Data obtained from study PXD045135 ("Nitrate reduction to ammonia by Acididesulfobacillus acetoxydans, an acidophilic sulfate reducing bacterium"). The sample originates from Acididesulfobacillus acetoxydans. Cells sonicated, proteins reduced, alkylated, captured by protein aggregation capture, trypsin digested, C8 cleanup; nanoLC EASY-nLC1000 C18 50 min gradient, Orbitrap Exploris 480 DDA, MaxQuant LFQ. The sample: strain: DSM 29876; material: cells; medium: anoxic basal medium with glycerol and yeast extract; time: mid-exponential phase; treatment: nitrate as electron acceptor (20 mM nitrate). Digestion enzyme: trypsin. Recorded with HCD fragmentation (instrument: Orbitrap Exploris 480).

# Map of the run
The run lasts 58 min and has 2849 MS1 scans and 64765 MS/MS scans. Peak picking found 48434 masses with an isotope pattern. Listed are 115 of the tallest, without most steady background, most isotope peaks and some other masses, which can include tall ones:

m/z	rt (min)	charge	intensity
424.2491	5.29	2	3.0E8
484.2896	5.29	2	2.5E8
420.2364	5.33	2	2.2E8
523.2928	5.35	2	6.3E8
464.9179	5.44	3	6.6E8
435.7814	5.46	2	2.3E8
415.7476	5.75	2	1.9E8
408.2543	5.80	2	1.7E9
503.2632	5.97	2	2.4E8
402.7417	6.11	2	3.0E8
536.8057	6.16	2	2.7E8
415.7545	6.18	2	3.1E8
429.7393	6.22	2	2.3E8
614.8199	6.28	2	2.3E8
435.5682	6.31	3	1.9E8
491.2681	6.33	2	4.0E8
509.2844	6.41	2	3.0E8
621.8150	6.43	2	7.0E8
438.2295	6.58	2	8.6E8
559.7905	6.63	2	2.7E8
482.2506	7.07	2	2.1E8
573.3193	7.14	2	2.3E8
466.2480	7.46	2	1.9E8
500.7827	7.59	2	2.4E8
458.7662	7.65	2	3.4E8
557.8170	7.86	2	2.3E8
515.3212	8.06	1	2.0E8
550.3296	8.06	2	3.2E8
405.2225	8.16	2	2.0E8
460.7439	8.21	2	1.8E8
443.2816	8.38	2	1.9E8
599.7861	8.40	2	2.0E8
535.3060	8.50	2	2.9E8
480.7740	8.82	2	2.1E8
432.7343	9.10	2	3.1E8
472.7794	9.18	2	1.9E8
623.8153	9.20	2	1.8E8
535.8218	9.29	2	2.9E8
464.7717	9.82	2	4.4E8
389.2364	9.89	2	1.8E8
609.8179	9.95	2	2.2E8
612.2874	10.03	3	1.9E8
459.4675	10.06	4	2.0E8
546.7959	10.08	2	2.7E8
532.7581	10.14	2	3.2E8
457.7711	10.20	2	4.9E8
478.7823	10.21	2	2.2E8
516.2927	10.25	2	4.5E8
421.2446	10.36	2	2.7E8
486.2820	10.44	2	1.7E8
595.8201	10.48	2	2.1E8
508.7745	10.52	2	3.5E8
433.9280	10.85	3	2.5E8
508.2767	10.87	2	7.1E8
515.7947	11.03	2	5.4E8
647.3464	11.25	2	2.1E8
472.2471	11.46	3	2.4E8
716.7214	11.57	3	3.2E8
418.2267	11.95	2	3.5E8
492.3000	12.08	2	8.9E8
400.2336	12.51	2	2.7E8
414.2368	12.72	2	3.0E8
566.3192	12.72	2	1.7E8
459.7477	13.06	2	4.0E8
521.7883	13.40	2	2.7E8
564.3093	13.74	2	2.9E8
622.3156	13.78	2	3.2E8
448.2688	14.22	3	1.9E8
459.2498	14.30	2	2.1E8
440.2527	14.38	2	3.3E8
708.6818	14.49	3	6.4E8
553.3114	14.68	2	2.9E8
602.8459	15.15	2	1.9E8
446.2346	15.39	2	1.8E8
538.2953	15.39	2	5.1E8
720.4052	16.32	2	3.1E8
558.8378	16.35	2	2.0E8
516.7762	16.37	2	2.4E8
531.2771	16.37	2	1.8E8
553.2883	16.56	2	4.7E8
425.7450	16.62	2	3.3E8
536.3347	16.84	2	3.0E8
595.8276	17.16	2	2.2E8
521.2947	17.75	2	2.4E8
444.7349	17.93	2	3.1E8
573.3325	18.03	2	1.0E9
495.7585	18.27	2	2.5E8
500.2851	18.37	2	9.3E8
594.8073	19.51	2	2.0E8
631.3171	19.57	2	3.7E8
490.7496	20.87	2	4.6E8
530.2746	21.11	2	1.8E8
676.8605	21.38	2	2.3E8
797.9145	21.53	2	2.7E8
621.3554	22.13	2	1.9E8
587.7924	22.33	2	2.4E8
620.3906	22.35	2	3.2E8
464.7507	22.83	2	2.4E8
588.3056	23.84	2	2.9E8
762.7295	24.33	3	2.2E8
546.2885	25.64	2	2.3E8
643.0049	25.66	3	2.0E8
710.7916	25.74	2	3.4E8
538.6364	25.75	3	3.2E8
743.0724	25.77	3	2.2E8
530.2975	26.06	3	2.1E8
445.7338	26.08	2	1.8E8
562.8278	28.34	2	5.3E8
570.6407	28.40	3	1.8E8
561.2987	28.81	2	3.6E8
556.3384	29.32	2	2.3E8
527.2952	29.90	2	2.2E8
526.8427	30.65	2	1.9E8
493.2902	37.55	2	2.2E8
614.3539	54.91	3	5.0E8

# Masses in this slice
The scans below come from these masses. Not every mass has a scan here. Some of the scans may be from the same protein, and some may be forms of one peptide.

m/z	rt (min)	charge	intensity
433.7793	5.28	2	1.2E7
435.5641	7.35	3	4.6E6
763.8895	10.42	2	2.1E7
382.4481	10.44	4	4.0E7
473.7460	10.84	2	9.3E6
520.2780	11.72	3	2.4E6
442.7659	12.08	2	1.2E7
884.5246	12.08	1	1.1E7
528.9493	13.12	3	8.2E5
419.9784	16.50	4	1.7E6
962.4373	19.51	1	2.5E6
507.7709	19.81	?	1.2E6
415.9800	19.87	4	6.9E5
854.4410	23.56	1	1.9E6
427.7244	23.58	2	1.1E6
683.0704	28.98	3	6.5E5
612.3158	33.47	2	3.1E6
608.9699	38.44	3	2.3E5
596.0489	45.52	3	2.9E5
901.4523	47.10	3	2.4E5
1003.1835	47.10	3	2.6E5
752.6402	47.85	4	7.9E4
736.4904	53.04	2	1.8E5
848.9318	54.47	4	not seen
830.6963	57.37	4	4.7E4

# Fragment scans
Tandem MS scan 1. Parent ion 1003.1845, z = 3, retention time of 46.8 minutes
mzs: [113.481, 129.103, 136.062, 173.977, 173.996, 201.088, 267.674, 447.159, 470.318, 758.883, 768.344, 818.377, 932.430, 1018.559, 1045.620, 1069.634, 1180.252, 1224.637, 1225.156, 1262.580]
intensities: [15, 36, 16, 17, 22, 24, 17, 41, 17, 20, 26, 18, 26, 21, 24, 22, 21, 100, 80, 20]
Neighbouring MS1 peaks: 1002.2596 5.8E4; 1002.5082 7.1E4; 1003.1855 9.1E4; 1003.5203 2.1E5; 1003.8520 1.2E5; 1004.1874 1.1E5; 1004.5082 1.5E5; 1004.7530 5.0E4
Top candidate: AEMDIPVFHDDQHGTAVVVMAGLINSLK
Match probability: 60%
Protein: Malate dehydrogenase (Oxaloacetate-decarboxylating) (DEACI_2825, A0A8S0XCG2), if the peptide is right
Labelled peaks: 129.103 y1-H2O+, 201.088 b2+, 447.159 b4+, 768.344 b13++, 932.430 b17++, 1045.620 y10+, 1224.637 y23++

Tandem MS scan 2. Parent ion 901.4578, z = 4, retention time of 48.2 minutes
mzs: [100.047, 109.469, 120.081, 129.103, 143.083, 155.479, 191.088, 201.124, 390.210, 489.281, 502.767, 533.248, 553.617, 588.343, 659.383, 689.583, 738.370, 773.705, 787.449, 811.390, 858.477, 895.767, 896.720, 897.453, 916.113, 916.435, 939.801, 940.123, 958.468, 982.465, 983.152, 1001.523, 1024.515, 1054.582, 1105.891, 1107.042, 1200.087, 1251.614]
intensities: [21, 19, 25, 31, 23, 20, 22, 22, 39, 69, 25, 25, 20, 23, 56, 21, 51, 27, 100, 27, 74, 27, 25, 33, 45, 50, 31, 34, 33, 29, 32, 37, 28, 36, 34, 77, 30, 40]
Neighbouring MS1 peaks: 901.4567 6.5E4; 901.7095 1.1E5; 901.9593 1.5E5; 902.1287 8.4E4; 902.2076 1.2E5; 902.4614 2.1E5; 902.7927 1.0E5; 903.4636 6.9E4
Top candidate: SMAKDPIIFAMANPNPEILPELANEAGAAVVGTGR + a potassium ion in place of a proton (+37.956 Da) (site open)
Match probability: 40%
Protein: Malate dehydrogenase (Oxaloacetate-decarboxylating) (DEACI_2825, A0A8S0XCG2), if the peptide is right
Labelled peaks: 120.081 F immonium, 143.083 AA internal, 191.088 a2+, 390.210 y4+, 489.281 y5+, 533.248 b5+, 588.343 y6+, 659.383 y7+, 787.449 y9+, 858.477 y10+, 1001.523 y20++, 1107.042 y22++, 1251.614 b23++

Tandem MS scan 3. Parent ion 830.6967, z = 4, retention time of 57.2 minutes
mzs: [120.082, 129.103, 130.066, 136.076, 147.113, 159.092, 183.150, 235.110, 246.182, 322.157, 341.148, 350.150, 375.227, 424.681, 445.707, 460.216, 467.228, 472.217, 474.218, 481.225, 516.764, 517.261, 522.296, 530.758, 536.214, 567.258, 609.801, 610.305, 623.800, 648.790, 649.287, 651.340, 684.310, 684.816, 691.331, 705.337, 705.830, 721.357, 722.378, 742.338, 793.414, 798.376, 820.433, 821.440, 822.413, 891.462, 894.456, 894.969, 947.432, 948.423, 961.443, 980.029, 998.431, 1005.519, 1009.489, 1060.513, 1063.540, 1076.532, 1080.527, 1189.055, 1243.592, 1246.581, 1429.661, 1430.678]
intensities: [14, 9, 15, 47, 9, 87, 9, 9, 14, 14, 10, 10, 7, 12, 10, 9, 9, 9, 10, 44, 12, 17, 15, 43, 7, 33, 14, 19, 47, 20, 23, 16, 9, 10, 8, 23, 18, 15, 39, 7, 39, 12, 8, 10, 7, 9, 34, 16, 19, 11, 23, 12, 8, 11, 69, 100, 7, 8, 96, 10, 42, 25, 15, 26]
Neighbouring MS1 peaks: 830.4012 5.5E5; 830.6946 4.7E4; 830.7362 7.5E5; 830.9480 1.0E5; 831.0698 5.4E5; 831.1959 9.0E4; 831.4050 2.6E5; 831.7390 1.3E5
Top candidate: EMVKGDLAEALKGADIFIGVSVANAVTQDMVK
Match probability: 90%
Protein: Malate dehydrogenase (Oxaloacetate-decarboxylating) (DEACI_2825, A0A8S0XCG2)
Labelled peaks: 120.082 F immonium, 129.103 y1-H2O+, 147.113 y1+, 246.182 y2+, 721.357 y6+, 820.433 y7+, 821.440 b16++, 891.462 y8+, 894.969 b17++, 980.029 b19++, 1005.519 y9+, 1076.532 y10+
Apparently also in the isolation window: IPENPHDSAVWYADTAAEFEVK, charge 3, m/z 830.40; its peaks: 375.227 y3+, 522.296 y4+, 651.340 y5+, 722.378 y6+, 793.414 y7+, 894.456 y8+, 961.443 b9+, 1009.489 y9+, 1060.513 b10+, 1080.527 y10+, 1243.592 y11+

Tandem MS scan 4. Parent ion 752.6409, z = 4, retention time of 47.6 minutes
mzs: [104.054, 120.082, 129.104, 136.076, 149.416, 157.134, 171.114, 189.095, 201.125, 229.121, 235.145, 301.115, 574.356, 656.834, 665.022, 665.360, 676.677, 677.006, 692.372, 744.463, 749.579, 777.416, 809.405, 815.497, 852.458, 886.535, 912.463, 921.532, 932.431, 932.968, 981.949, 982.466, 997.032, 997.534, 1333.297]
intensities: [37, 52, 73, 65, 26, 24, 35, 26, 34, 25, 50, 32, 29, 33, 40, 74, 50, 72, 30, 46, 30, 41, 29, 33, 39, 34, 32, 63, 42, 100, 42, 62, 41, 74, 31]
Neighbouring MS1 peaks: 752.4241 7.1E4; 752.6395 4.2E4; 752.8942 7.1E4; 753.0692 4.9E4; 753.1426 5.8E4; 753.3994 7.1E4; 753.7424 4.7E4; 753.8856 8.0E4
Top candidate: AEMDIPVFHDDQHGTAVVVMAGLINSLK
Match probability: 60%
Protein: Malate dehydrogenase (Oxaloacetate-decarboxylating) (DEACI_2825, A0A8S0XCG2), if the peptide is right
Labelled peaks: 104.054 M immonium, 120.082 F immonium, 129.104 y1-H2O+, 574.356 y5+, 744.463 y7+, 815.497 y8+, 932.431 b17++, 981.949 b18++

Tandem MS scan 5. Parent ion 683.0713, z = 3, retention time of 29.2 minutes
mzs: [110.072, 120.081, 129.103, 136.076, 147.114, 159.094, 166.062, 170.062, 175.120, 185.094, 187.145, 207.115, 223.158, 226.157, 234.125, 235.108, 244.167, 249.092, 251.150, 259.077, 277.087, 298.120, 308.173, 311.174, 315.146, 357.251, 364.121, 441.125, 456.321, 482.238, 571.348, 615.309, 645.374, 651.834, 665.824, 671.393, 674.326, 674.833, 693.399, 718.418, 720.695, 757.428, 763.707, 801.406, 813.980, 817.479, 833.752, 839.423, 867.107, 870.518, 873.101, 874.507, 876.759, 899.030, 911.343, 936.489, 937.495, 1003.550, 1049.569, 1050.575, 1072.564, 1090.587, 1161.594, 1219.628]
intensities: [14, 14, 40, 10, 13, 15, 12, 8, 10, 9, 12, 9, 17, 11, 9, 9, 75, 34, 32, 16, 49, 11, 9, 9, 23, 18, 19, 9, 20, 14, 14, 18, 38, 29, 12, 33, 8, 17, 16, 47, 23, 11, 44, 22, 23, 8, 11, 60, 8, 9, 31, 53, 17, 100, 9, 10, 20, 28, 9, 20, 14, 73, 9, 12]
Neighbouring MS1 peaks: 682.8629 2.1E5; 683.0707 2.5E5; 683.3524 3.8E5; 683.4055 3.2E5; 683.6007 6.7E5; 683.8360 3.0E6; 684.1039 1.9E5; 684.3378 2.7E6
Top candidate: LHGLLQPILVRPLDSGYR
Match probability: 90%
Protein: ParB-like nuclease domain protein (DEACI_0442, A0A8S0VVM7)
Labelled peaks: 110.072 H immonium, 136.076 Y immonium, 175.120 y1+, 223.158 a2+, 251.150 b2+, 308.173 b3+, 482.238 y4+, 645.374 b6-NH3+, 693.399 y12++, 757.428 y13++, 813.980 y14++, 870.518 y15++, 899.030 y16++
Apparently also in the isolation window: M(+15.99)ESEGVFDVLPK, charge 2, m/z 683.84; its peaks: 147.114 y1+, 244.167 y2+, 277.087 b2+, 357.251 y3+, 364.121 b3+, 456.321 y4+, 571.348 y5+, 718.418 y6+, 874.507 y8+, 1003.550 y9+, 1090.587 y10+, 1219.628 y11+

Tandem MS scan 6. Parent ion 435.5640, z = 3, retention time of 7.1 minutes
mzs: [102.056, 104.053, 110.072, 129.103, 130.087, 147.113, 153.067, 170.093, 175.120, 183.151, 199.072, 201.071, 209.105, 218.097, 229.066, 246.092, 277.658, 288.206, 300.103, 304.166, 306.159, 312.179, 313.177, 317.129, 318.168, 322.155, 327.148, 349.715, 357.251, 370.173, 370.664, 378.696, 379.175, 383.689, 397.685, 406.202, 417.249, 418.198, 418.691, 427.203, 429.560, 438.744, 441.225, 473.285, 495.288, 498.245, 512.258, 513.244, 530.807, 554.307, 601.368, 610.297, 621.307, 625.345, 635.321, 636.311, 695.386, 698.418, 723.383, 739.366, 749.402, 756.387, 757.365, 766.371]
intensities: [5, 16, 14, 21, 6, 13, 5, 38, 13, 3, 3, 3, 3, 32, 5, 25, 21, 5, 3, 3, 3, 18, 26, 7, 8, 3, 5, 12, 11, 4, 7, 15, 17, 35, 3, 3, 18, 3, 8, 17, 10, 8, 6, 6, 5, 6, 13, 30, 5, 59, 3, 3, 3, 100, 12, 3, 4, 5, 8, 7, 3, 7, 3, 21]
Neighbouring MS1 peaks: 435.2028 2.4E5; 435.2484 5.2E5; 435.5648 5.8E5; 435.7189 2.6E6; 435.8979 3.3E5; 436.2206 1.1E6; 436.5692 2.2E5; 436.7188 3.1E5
Top candidate: EDALKLHADHR
Match probability: 90%
Protein: Malate dehydrogenase (Oxaloacetate-decarboxylating) (DEACI_2825, A0A8S0XCG2)
Labelled peaks: 102.056 a1+, 110.072 H immonium, 175.120 y1+, 312.179 y2+, 427.203 y3+, 429.560 parent-H2O+++, 438.744 y7++, 495.288 y8++, 498.245 y4+, 530.807 y9++

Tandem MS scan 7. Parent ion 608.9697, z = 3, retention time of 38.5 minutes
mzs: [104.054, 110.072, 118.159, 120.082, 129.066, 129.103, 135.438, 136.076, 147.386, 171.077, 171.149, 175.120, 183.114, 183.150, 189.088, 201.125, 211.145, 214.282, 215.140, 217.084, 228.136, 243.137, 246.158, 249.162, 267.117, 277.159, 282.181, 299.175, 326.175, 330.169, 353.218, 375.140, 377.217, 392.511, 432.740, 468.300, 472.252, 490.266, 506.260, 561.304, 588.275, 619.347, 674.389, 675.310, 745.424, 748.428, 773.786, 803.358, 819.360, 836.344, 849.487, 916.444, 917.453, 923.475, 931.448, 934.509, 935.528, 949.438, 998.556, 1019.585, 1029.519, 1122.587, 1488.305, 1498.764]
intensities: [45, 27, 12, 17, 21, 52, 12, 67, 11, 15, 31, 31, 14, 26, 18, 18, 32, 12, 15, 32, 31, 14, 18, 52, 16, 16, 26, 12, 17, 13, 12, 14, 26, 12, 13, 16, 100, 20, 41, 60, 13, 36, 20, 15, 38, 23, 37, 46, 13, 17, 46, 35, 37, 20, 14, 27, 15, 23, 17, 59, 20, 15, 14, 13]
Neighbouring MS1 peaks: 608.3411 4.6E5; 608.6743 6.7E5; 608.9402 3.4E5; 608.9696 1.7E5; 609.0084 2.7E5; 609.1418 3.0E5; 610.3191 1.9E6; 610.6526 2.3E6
Top candidate: KDFDQDSLMALADSLR
Match probability: 90%
Protein: ParB-like nuclease domain protein (DEACI_0442, A0A8S0VVM7)
Labelled peaks: 104.054 M immonium, 120.082 F immonium, 175.120 y1+, 472.252 y4-H2O+, 490.266 y4+, 561.304 y5+, 674.389 y6+, 745.424 y7+, 836.344 b7+, 949.438 b8+
Apparently also in the isolation window: TDIYLDPLIKPLGVNHKFGAEVLETTR, charge 5, m/z 608.74; its peaks: 217.084 b2+, 330.169 b3+, 377.217 y3+, 506.260 y4+, 619.347 y5+, 1122.587 y10+

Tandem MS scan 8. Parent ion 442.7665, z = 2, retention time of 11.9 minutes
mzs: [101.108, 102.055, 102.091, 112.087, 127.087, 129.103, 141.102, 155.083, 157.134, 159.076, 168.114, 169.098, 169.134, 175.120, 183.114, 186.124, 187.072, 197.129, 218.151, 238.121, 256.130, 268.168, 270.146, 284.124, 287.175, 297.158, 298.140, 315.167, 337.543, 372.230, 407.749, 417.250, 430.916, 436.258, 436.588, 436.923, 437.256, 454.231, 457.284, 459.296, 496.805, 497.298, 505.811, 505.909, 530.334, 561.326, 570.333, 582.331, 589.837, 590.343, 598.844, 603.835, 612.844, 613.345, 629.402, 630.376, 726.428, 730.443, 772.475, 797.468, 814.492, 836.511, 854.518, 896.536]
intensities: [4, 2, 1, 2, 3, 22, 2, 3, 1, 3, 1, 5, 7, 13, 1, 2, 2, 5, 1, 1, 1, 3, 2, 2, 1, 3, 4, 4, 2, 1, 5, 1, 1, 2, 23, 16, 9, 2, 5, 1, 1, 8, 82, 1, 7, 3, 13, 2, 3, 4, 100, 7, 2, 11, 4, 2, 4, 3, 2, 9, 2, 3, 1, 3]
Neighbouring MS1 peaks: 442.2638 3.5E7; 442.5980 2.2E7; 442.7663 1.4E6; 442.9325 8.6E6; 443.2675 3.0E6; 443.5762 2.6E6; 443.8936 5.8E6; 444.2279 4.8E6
Top candidate: GPTVAAAVAK
Match probability: 80%
Protein: Malate dehydrogenase (Oxaloacetate-decarboxylating) (DEACI_2825, A0A8S0XCG2), if the peptide is right
Labelled peaks: 101.108 K immonium, 127.087 a2+, 129.103 y1-H2O+, 155.083 b2+, 218.151 y2+, 238.121 b3-H2O+, 256.130 b3+, 459.296 y5+, 530.334 y6+, 629.402 y7+, 730.443 y8+

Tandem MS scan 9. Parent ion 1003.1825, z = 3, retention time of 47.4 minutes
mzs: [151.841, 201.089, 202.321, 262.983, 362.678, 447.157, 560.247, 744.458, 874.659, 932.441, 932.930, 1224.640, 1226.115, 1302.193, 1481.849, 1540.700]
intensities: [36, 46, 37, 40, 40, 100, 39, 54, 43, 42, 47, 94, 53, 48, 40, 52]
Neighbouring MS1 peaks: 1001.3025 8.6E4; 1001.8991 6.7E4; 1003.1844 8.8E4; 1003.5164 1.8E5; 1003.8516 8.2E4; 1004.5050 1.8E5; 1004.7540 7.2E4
Top candidate: AEMDIPVFHDDQHGTAVVVMAGLINSLK
Match probability: 60%
Protein: Malate dehydrogenase (Oxaloacetate-decarboxylating) (DEACI_2825, A0A8S0XCG2), if the peptide is right
Labelled peaks: 201.089 b2+, 447.157 b4+, 560.247 b5+, 744.458 y7+, 932.441 b17++, 1224.640 y23++

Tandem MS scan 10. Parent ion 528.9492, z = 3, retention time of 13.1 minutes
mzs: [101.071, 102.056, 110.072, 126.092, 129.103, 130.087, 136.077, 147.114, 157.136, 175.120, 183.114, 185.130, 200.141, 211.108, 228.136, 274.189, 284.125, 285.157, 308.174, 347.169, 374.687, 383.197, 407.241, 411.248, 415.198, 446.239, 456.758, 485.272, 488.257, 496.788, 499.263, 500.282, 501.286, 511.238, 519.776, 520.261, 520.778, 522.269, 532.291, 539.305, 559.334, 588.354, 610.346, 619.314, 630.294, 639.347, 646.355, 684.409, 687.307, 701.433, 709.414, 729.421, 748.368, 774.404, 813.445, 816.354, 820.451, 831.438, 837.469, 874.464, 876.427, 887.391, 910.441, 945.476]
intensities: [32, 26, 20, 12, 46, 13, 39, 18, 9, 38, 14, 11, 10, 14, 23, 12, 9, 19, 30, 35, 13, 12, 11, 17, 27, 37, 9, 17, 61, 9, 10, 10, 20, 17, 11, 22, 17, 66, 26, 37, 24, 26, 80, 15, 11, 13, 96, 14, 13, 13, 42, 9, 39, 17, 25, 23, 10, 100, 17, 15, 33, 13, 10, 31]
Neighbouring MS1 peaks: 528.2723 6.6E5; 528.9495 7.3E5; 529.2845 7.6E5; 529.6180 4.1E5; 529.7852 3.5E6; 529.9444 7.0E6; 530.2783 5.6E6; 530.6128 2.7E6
Top candidate: K(+42.01)HVDPEQVAQHVR
Match probability: 95%
Protein: Malate dehydrogenase (Oxaloacetate-decarboxylating) (DEACI_2825, A0A8S0XCG2)
Labelled peaks: 101.071 Q immonium, 102.056 E immonium, 110.072 H immonium, 126.092 K(ac)-NH3 immonium, 175.120 y1+, 274.189 y2+, 308.174 b2+, 374.687 b6++, 407.241 b3+, 411.248 y3+, 488.257 b8++, 522.269 b4+, 532.291 y9++, 539.305 y4+, 610.346 y5+, 709.414 y6+, 748.368 b6+, 820.451 y7-NH3+, 837.469 y7+, 876.427 b7+

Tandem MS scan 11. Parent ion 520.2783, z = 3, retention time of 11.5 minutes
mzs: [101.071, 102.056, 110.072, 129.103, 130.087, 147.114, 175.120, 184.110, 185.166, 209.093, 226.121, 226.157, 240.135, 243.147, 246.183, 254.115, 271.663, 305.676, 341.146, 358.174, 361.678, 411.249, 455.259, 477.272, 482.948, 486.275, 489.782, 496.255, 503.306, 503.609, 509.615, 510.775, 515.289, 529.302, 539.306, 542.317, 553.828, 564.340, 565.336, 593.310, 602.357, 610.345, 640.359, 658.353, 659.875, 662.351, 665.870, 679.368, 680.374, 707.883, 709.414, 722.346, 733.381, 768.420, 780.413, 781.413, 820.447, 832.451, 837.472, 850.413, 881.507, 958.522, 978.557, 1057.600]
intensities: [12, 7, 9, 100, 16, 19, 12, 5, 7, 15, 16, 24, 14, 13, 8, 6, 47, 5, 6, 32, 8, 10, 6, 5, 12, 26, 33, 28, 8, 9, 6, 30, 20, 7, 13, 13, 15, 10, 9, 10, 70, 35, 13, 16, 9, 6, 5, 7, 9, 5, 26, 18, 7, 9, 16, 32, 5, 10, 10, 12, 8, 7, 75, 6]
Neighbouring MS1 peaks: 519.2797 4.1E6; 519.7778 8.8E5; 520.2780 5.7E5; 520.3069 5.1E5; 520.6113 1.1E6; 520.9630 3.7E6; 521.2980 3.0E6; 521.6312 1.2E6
Relative to scan 10, this peptide measures about 26.01 Da lighter. Shared peaks include scan 10's y1+, y3+, y4+, y5+, y6+ and y7+. Moved by the same mass, divided by the ion's charge: that scan's b4+ to 496.255, b6+ to 722.346, b6++ to 361.678, b7+ to 850.413.
Top candidate: KH(+15.99)VDPEQVAQHVR
Match probability: 70%
Protein: Malate dehydrogenase (Oxaloacetate-decarboxylating) (DEACI_2825, A0A8S0XCG2), if the peptide is right
Labelled peaks: 101.071 Q immonium, 102.056 E immonium, 110.072 H immonium, 175.120 y1+, 305.676 y5++, 361.678 b6++, 411.249 y3+, 496.255 b4+, 539.306 y4+, 593.310 b5+, 610.345 y5+, 709.414 y6+, 722.346 b6+, 820.447 y7-NH3+, 837.472 y7+, 850.413 b7+

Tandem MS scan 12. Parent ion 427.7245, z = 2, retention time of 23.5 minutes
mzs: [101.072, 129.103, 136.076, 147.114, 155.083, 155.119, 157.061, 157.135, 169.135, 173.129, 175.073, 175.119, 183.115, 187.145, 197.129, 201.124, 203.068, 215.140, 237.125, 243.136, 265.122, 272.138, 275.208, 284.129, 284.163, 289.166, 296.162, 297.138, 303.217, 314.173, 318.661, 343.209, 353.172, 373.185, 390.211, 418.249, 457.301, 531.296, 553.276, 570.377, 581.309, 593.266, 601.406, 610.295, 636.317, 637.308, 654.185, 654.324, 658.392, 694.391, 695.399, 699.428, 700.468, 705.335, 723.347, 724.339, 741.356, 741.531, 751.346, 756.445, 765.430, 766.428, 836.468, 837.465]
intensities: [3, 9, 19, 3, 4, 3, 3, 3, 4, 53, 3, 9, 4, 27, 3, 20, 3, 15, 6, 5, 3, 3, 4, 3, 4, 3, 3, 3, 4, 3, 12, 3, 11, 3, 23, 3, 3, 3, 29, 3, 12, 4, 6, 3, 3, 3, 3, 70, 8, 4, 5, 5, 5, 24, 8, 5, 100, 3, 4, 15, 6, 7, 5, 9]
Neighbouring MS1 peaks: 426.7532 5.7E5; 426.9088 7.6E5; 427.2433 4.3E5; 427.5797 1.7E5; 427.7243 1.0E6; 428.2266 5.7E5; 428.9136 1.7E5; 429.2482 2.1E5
Top candidate: ISTYTNR
Match probability: 99%
Protein: Malate dehydrogenase (Oxaloacetate-decarboxylating) (DEACI_2825, A0A8S0XCG2)
Labelled peaks: 136.076 Y immonium, 173.129 a2+, 175.119 y1+, 183.115 b2-H2O+, 201.124 b2+, 237.125 TY-CO internal, 265.122 TY internal, 272.138 y2-NH3+, 284.163 b3-H2O+, 289.166 y2+, 318.661 y5-H2O++, 373.185 y3-NH3+, 390.211 y3+, 553.276 y4+, 636.317 y5-H2O+, 654.324 y5+, 723.347 y6-H2O+, 741.356 y6+

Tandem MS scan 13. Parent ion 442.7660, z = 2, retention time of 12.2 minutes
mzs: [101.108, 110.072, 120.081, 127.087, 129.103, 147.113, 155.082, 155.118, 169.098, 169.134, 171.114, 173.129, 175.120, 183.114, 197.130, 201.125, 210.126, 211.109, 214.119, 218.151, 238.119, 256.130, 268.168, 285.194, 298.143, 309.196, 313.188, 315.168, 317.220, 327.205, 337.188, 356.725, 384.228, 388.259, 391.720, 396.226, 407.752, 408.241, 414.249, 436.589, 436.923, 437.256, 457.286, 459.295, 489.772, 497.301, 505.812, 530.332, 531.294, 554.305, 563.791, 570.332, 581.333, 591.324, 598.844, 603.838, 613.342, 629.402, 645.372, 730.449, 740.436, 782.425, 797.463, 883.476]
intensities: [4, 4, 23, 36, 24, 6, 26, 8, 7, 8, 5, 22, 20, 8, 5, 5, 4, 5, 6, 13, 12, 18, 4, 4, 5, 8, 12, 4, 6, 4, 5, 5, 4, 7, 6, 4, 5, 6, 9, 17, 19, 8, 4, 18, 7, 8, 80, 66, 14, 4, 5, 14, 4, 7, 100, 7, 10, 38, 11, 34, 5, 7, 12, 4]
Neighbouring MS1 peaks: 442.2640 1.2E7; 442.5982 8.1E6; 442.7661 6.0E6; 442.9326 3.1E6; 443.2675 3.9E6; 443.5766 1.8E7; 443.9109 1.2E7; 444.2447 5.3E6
Top candidate: GPTVAAAVAK
Match probability: 99%
Protein: Malate dehydrogenase (Oxaloacetate-decarboxylating) (DEACI_2825, A0A8S0XCG2)
Labelled peaks: 101.108 K immonium, 127.087 a2+, 129.103 y1-H2O+, 147.113 y1+, 155.082 b2+, 201.125 y2-NH3+, 214.119 AAA internal, 218.151 y2+, 238.119 b3-H2O+, 256.130 b3+, 313.188 VAAA internal, 317.220 y3+, 337.188 b4-H2O+, 356.725 y8-H2O++, 388.259 y4+, 459.295 y5+, 530.332 y6+, 629.402 y7+, 730.449 y8+

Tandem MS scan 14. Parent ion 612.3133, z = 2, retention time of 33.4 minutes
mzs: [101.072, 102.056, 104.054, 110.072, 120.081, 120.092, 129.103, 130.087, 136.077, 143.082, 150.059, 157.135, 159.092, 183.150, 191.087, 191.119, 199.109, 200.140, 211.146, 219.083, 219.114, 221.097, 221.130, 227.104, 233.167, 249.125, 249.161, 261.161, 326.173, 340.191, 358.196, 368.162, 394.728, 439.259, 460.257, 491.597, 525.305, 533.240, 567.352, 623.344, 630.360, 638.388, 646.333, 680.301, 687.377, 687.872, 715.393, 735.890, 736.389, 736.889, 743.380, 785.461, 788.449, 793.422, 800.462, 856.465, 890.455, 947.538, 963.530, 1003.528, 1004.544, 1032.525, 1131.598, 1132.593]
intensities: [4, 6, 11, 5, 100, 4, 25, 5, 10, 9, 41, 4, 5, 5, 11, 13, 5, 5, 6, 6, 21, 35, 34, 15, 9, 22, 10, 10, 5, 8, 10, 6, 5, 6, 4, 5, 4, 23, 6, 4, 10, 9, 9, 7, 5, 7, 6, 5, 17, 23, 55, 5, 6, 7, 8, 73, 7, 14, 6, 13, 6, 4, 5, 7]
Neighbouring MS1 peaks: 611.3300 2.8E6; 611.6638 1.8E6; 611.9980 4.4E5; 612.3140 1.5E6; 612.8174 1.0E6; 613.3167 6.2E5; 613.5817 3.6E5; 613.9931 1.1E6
Top candidate: SMAKDPIIFAM
Match probability: 99%
Protein: Malate dehydrogenase (Oxaloacetate-decarboxylating) (DEACI_2825, A0A8S0XCG2)
Labelled peaks: 104.054 M immonium, 120.081 F immonium, 150.059 y1+, 183.150 PI-CO internal, 191.087 a2+, 191.119 FA-CO internal, 200.140 AK internal, 211.146 PI internal, 219.083 b2+, 219.114 FA internal, 221.097 y2+, 233.167 IF-CO internal, 261.161 IF internal, 326.173 DPI internal, 368.162 y3+, 439.259 DPII internal, 533.240 b5+, 743.380 b7+, 856.465 b8+, 1003.528 b9+

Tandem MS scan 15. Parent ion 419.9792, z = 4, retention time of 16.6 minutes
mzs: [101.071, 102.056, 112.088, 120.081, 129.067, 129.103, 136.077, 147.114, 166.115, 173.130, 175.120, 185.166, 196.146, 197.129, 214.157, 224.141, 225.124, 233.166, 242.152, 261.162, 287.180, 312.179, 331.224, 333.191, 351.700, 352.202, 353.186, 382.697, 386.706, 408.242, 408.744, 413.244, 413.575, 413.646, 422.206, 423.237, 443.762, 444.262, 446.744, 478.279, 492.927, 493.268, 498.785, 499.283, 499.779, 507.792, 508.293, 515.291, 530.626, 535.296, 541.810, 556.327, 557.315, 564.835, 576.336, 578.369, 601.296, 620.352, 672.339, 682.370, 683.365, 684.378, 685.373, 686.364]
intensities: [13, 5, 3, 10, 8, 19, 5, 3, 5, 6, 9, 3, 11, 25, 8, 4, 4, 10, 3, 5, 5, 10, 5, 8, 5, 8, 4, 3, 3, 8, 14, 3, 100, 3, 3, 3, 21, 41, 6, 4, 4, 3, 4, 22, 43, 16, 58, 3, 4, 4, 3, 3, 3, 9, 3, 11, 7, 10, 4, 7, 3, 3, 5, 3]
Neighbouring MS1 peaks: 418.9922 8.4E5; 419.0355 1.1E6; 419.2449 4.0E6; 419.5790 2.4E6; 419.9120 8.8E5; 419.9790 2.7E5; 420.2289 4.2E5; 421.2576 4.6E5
Top candidate: SLREDALKLH(+15.99)ADHR
Match probability: 35%
Protein: Malate dehydrogenase (Oxaloacetate-decarboxylating) (DEACI_2825, A0A8S0XCG2), if the peptide is right
Labelled peaks: 102.056 E immonium, 112.088 R-NH3 immonium, 173.130 a2+, 175.120 y1+, 312.179 y2+, 382.697 y6++, 446.744 y7++, 492.927 y12+++, 530.626 y13+++, 601.296 b5+, 672.339 b6+, 683.365 b12++

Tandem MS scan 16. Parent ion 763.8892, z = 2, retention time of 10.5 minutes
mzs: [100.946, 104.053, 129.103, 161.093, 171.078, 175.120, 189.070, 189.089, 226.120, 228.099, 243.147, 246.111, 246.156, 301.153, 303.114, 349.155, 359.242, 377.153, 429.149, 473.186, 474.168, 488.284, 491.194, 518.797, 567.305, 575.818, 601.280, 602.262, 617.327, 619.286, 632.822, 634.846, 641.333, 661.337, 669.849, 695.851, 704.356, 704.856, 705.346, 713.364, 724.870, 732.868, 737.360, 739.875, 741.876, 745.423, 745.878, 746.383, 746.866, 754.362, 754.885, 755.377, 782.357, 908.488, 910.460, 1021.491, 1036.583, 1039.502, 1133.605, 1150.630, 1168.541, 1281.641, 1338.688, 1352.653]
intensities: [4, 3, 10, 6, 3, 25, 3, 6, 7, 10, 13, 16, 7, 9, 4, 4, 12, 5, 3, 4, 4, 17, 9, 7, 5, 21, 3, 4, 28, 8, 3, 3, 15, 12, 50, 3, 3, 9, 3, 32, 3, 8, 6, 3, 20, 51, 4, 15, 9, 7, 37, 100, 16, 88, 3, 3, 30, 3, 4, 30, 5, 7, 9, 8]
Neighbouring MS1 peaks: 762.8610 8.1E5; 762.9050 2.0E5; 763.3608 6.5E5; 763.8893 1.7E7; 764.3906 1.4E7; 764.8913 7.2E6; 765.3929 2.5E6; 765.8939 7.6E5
Top candidate: TSGMNKYKEEIAR
Match probability: 99%
Protein: Malate dehydrogenase (Oxaloacetate-decarboxylating) (DEACI_2825, A0A8S0XCG2)
Labelled peaks: 104.053 M immonium, 161.093 a2+, 171.078 b2-H2O+, 175.120 y1+, 189.070 GM internal, 189.089 b2+, 228.099 b3-H2O+, 243.147 NK internal, 246.111 b3+, 246.156 y2+, 303.114 GMN internal, 349.155 a4+, 359.242 y3+, 377.153 b4+, 473.186 b5-H2O+, 474.168 b5-NH3+, 488.284 y4+, 491.194 b5+, 518.797 y8++, 567.305 y9-NH3++, 575.818 y9++, 601.280 b6-H2O+, 602.262 b6-NH3+, 617.327 y5+, 619.286 b6+, 632.822 y10-NH3++, 641.333 y10++, 661.337 y11-NH3++, 669.849 y11++, 704.356 y12-H2O++, 704.856 y12-NH3++, 713.364 y12++, 745.423 y6+, 754.362 a7+, 754.885 parent-H2O++, 755.377 parent-NH3++, 782.357 b7+, 908.488 y7+, 910.460 b8+, 1021.491 b9-H2O+, 1036.583 y8+, 1039.502 b9+, 1133.605 y9-NH3+, 1150.630 y9+, 1168.541 b10+, 1338.688 y11+, 1352.653 b12+

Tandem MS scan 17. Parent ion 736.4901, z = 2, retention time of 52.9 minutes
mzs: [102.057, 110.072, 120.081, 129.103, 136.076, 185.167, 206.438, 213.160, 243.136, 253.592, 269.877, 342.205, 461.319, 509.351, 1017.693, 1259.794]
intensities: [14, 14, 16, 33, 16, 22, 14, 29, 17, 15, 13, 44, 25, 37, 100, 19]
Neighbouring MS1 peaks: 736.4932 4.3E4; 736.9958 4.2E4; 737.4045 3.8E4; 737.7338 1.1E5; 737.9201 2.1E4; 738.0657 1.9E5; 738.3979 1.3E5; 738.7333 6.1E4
Top candidate: VIELPPPLLVLLR
Match probability: 90%
Protein: ParB-like nuclease domain protein (DEACI_0442, A0A8S0VVM7)
Labelled peaks: 102.057 E immonium, 185.167 a2+, 213.160 b2+, 243.136 IE internal, 342.205 b3+, 509.351 y9++, 1017.693 y9+, 1259.794 y11+

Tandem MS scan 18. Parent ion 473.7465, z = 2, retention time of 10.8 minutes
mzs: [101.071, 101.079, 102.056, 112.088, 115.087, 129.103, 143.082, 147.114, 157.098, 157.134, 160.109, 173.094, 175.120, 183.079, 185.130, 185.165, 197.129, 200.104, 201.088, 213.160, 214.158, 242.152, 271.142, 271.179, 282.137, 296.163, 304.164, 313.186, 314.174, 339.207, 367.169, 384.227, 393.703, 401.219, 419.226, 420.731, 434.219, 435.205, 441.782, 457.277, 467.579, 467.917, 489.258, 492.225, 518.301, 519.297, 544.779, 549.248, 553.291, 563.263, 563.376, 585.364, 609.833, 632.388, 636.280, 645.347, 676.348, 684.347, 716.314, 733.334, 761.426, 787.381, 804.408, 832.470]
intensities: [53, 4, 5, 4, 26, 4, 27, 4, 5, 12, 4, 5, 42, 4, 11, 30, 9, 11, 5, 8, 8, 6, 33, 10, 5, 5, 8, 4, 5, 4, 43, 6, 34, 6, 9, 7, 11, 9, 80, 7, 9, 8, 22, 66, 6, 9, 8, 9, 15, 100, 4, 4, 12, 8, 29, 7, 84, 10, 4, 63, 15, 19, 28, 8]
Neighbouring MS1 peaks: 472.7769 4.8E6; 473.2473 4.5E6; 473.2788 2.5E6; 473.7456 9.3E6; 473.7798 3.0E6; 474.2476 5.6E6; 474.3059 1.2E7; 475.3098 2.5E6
Top candidate: AAQLAGMER
Match probability: 99%
Protein: ParB-like nuclease domain protein (DEACI_0442, A0A8S0VVM7)
Labelled peaks: 101.071 Q immonium, 102.056 E immonium, 112.088 R-NH3 immonium, 115.087 a2+, 143.082 b2+, 157.134 LA-CO internal, 175.120 y1+, 185.130 LA internal, 200.104 AQ internal, 214.158 QL-CO internal, 242.152 QL internal, 271.142 b3+, 282.137 y5++, 304.164 y2+, 313.186 AQL internal, 384.227 b4+, 393.703 y7-H2O++, 435.205 y3+, 492.225 y4+, 563.263 y5+, 676.348 y6+, 787.381 y7-NH3+, 804.408 y7+

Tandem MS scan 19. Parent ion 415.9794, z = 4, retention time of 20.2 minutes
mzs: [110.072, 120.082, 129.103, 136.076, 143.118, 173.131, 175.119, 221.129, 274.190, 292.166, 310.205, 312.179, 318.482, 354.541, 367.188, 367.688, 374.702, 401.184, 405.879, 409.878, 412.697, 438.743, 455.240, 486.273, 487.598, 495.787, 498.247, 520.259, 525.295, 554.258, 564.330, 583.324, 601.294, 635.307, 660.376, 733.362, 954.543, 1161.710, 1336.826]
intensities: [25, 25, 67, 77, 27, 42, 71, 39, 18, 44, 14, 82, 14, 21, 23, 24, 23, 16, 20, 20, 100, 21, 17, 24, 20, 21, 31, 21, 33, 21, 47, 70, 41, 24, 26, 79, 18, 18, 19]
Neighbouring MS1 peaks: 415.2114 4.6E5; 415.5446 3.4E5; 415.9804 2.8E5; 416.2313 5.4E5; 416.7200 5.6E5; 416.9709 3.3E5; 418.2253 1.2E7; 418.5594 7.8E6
Compared with scan 6, the neutral mass is about 356.22 Da heavier. Recurring here: that scan's y1+, y2+, y4+ and y7++.
Top candidate: SLREDALKLHADHR
Match probability: 99%
Protein: Malate dehydrogenase (Oxaloacetate-decarboxylating) (DEACI_2825, A0A8S0XCG2)
Labelled peaks: 110.072 H immonium, 173.131 a2+, 175.119 y1+, 312.179 y2+, 374.702 y6++, 401.184 RED internal, 438.743 y7++, 486.273 b4+, 487.598 y12+++, 498.247 y4+, 525.295 y13+++, 601.294 b5+, 635.307 y5+

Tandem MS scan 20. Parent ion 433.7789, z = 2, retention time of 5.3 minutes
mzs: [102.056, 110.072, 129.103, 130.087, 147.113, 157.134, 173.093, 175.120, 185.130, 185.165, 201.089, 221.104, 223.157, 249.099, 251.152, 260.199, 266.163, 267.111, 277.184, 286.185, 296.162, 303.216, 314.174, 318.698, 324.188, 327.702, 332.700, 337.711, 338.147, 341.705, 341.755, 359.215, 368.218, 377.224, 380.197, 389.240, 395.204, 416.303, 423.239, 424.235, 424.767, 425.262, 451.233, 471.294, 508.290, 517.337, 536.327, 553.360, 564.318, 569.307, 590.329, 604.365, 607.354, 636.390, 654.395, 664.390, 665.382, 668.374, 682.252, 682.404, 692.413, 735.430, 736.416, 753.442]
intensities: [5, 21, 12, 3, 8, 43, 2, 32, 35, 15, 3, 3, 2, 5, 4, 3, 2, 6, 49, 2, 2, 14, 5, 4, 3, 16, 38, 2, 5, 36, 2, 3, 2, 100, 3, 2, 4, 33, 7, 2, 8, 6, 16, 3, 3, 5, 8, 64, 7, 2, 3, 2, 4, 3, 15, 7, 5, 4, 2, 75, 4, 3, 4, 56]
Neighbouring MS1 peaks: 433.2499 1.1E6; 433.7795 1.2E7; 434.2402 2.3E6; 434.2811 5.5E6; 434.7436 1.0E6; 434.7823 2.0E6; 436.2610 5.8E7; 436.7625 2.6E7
Top candidate: LVHKELK
Match probability: 90%
Protein: Malate dehydrogenase (Oxaloacetate-decarboxylating) (DEACI_2825, A0A8S0XCG2)
Labelled peaks: 102.056 E immonium, 110.072 H immonium, 129.103 y1-H2O+, 130.087 y1-NH3+, 147.113 y1+, 185.165 a2+, 260.199 y2+, 318.698 y5-H2O++, 327.702 y5++, 389.240 y3+, 425.262 parent-NH3++, 517.337 y4+, 590.329 b5-NH3+, 607.354 b5+, 636.390 y5-H2O+, 654.395 y5+

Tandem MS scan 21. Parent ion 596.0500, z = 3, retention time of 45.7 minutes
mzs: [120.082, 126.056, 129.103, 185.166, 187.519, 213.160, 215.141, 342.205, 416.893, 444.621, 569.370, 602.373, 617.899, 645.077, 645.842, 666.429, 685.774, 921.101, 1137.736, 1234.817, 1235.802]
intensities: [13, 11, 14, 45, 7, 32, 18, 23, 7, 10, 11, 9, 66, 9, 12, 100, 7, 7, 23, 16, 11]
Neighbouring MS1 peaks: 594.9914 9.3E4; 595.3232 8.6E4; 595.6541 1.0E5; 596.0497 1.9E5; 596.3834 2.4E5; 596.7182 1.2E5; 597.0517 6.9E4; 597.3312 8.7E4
Compared with scan 17, this peptide measures about 314.16 Da heavier. The peaks in common include scan 17's b2+ and b3+. Moved by the same mass, divided by the ion's charge: scan 17's y9++ to 666.429 (y12++ here).
Top candidate: VIELPPPLLVLLREGK
Match probability: 90%
Protein: ParB-like nuclease domain protein (DEACI_0442, A0A8S0VVM7)
Labelled peaks: 129.103 y1-H2O+, 185.166 a2+, 213.160 b2+, 342.205 b3+, 569.370 y10++, 602.373 y5+, 617.899 y11++, 666.429 y12++, 1137.736 y10+

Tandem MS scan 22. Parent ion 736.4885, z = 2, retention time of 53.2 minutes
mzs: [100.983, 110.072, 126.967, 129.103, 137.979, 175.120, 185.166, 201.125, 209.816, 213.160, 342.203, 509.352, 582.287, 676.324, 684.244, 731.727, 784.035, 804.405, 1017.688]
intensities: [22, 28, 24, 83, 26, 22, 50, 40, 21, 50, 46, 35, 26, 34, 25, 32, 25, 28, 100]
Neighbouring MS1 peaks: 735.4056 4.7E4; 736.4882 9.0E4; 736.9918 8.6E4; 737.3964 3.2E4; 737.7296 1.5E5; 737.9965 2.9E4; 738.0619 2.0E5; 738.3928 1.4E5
Same precursor as scan 17 and at about the same time. Recurring here: that scan's b2+, b3+, y9+ and y9++.
Top candidate: VIELPPPLLVLLR
Match probability: 90%
Protein: ParB-like nuclease domain protein (DEACI_0442, A0A8S0VVM7)
Labelled peaks: 175.120 y1+, 185.166 a2+, 213.160 b2+, 342.203 b3+, 509.352 y9++, 1017.688 y9+

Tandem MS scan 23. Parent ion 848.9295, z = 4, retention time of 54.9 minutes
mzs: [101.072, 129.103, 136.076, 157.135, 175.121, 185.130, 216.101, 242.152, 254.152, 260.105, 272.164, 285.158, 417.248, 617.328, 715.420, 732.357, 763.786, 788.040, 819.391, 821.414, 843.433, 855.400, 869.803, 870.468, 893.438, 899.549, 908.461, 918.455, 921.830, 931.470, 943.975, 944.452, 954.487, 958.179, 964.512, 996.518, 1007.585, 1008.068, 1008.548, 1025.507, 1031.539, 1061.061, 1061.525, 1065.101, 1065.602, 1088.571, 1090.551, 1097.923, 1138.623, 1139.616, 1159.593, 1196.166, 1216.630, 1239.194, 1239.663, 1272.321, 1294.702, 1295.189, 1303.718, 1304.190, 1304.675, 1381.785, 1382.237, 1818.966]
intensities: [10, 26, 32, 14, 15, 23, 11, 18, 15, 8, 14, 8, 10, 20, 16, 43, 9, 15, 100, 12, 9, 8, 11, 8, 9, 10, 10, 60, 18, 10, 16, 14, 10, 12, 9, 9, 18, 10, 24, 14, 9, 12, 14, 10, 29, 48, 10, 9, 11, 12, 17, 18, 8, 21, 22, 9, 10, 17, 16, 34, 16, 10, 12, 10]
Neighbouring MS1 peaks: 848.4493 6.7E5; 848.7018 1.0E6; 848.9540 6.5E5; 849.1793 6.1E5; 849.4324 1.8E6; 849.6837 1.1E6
Top candidate: GALDTEATGINEEMKIAAAYAIAGLVSDAELER
Match probability: 90%
Protein: Malate dehydrogenase (Oxaloacetate-decarboxylating) (DEACI_2825, A0A8S0XCG2)
Labelled peaks: 101.072 a2+, 136.076 Y immonium, 175.121 y1+, 242.152 b3+, 254.152 TGI-H2O internal, 272.164 TGI internal, 285.158 GIN internal, 417.248 y3+, 617.328 y5+, 732.357 y6+, 819.391 y7+, 908.461 b18++, 918.455 y8+, 943.975 b19++, 1025.507 b20++, 1031.539 y9+, 1088.571 y10+, 1159.593 y11+

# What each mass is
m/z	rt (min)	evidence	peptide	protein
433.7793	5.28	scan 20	LVHKELK	Malate dehydrogenase (Oxaloacetate-decarboxylating) (A0A8S0XCG2)
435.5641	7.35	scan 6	EDALKLHADHR	Malate dehydrogenase (Oxaloacetate-decarboxylating) (A0A8S0XCG2)
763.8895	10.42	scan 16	TSGMNKYKEEIAR	Malate dehydrogenase (Oxaloacetate-decarboxylating) (A0A8S0XCG2)
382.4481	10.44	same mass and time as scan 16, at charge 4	TSGMNKYKEEIAR	Malate dehydrogenase (Oxaloacetate-decarboxylating) (A0A8S0XCG2)
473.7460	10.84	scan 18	AAQLAGMER	ParB-like nuclease domain protein (A0A8S0VVM7)
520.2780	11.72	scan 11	KH(+15.99)VDPEQVAQHVR (uncertain)	Malate dehydrogenase (Oxaloacetate-decarboxylating) (A0A8S0XCG2), if the peptide is right
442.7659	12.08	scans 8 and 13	GPTVAAAVAK	Malate dehydrogenase (Oxaloacetate-decarboxylating) (A0A8S0XCG2)
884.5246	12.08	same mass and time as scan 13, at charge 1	GPTVAAAVAK	Malate dehydrogenase (Oxaloacetate-decarboxylating) (A0A8S0XCG2)
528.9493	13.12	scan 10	K(+42.01)HVDPEQVAQHVR	Malate dehydrogenase (Oxaloacetate-decarboxylating) (A0A8S0XCG2)
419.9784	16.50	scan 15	SLREDALKLH(+15.99)ADHR (only a guess)	Malate dehydrogenase (Oxaloacetate-decarboxylating) (A0A8S0XCG2), if the peptide is right
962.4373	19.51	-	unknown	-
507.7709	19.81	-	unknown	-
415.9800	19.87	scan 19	SLREDALKLHADHR	Malate dehydrogenase (Oxaloacetate-decarboxylating) (A0A8S0XCG2)
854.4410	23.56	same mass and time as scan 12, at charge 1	ISTYTNR	Malate dehydrogenase (Oxaloacetate-decarboxylating) (A0A8S0XCG2)
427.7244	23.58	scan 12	ISTYTNR	Malate dehydrogenase (Oxaloacetate-decarboxylating) (A0A8S0XCG2)
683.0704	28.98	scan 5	LHGLLQPILVRPLDSGYR	ParB-like nuclease domain protein (A0A8S0VVM7)
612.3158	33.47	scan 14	SMAKDPIIFAM	Malate dehydrogenase (Oxaloacetate-decarboxylating) (A0A8S0XCG2)
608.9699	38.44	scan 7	KDFDQDSLMALADSLR	ParB-like nuclease domain protein (A0A8S0VVM7)
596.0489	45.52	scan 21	VIELPPPLLVLLREGK	ParB-like nuclease domain protein (A0A8S0VVM7)
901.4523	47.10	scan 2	SMAKDPIIFAMANPNPEILPELANEAGAAVVGTGR with a potassium ion in place of a proton (+37.956 Da); the site is not settled (only a guess)	Malate dehydrogenase (Oxaloacetate-decarboxylating) (A0A8S0XCG2), if the peptide is right
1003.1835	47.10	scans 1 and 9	AEMDIPVFHDDQHGTAVVVMAGLINSLK (uncertain)	Malate dehydrogenase (Oxaloacetate-decarboxylating) (A0A8S0XCG2), if the peptide is right
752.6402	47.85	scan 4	AEMDIPVFHDDQHGTAVVVMAGLINSLK (uncertain)	Malate dehydrogenase (Oxaloacetate-decarboxylating) (A0A8S0XCG2), if the peptide is right
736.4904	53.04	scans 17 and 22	VIELPPPLLVLLR	ParB-like nuclease domain protein (A0A8S0VVM7)
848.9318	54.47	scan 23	GALDTEATGINEEMKIAAAYAIAGLVSDAELER	Malate dehydrogenase (Oxaloacetate-decarboxylating) (A0A8S0XCG2)
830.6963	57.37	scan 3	EMVKGDLAEALKGADIFIGVSVANAVTQDMVK	Malate dehydrogenase (Oxaloacetate-decarboxylating) (A0A8S0XCG2)

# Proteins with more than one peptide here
- Scans 3, 6, 10, 12, 13, 14, 16, 19, 20 and 23: 10 peptides of Malate dehydrogenase (Oxaloacetate-decarboxylating) (DEACI_2825, A0A8S0XCG2). These scans cover residues 2-15, 54-60, 177-183, 225-237, 242-284, 327-359, 372-381 and 391-403 of its 409 residues. Scans 1, 2, 4, 8, 9, 11 and 15 may belong here too.
- Scans 5, 7, 17, 18, 21 and 22: 5 peptides of ParB-like nuclease domain protein (DEACI_0442, A0A8S0VVM7). These scans cover residues 43-76, 86-94 and 161-176 of its 283 residues.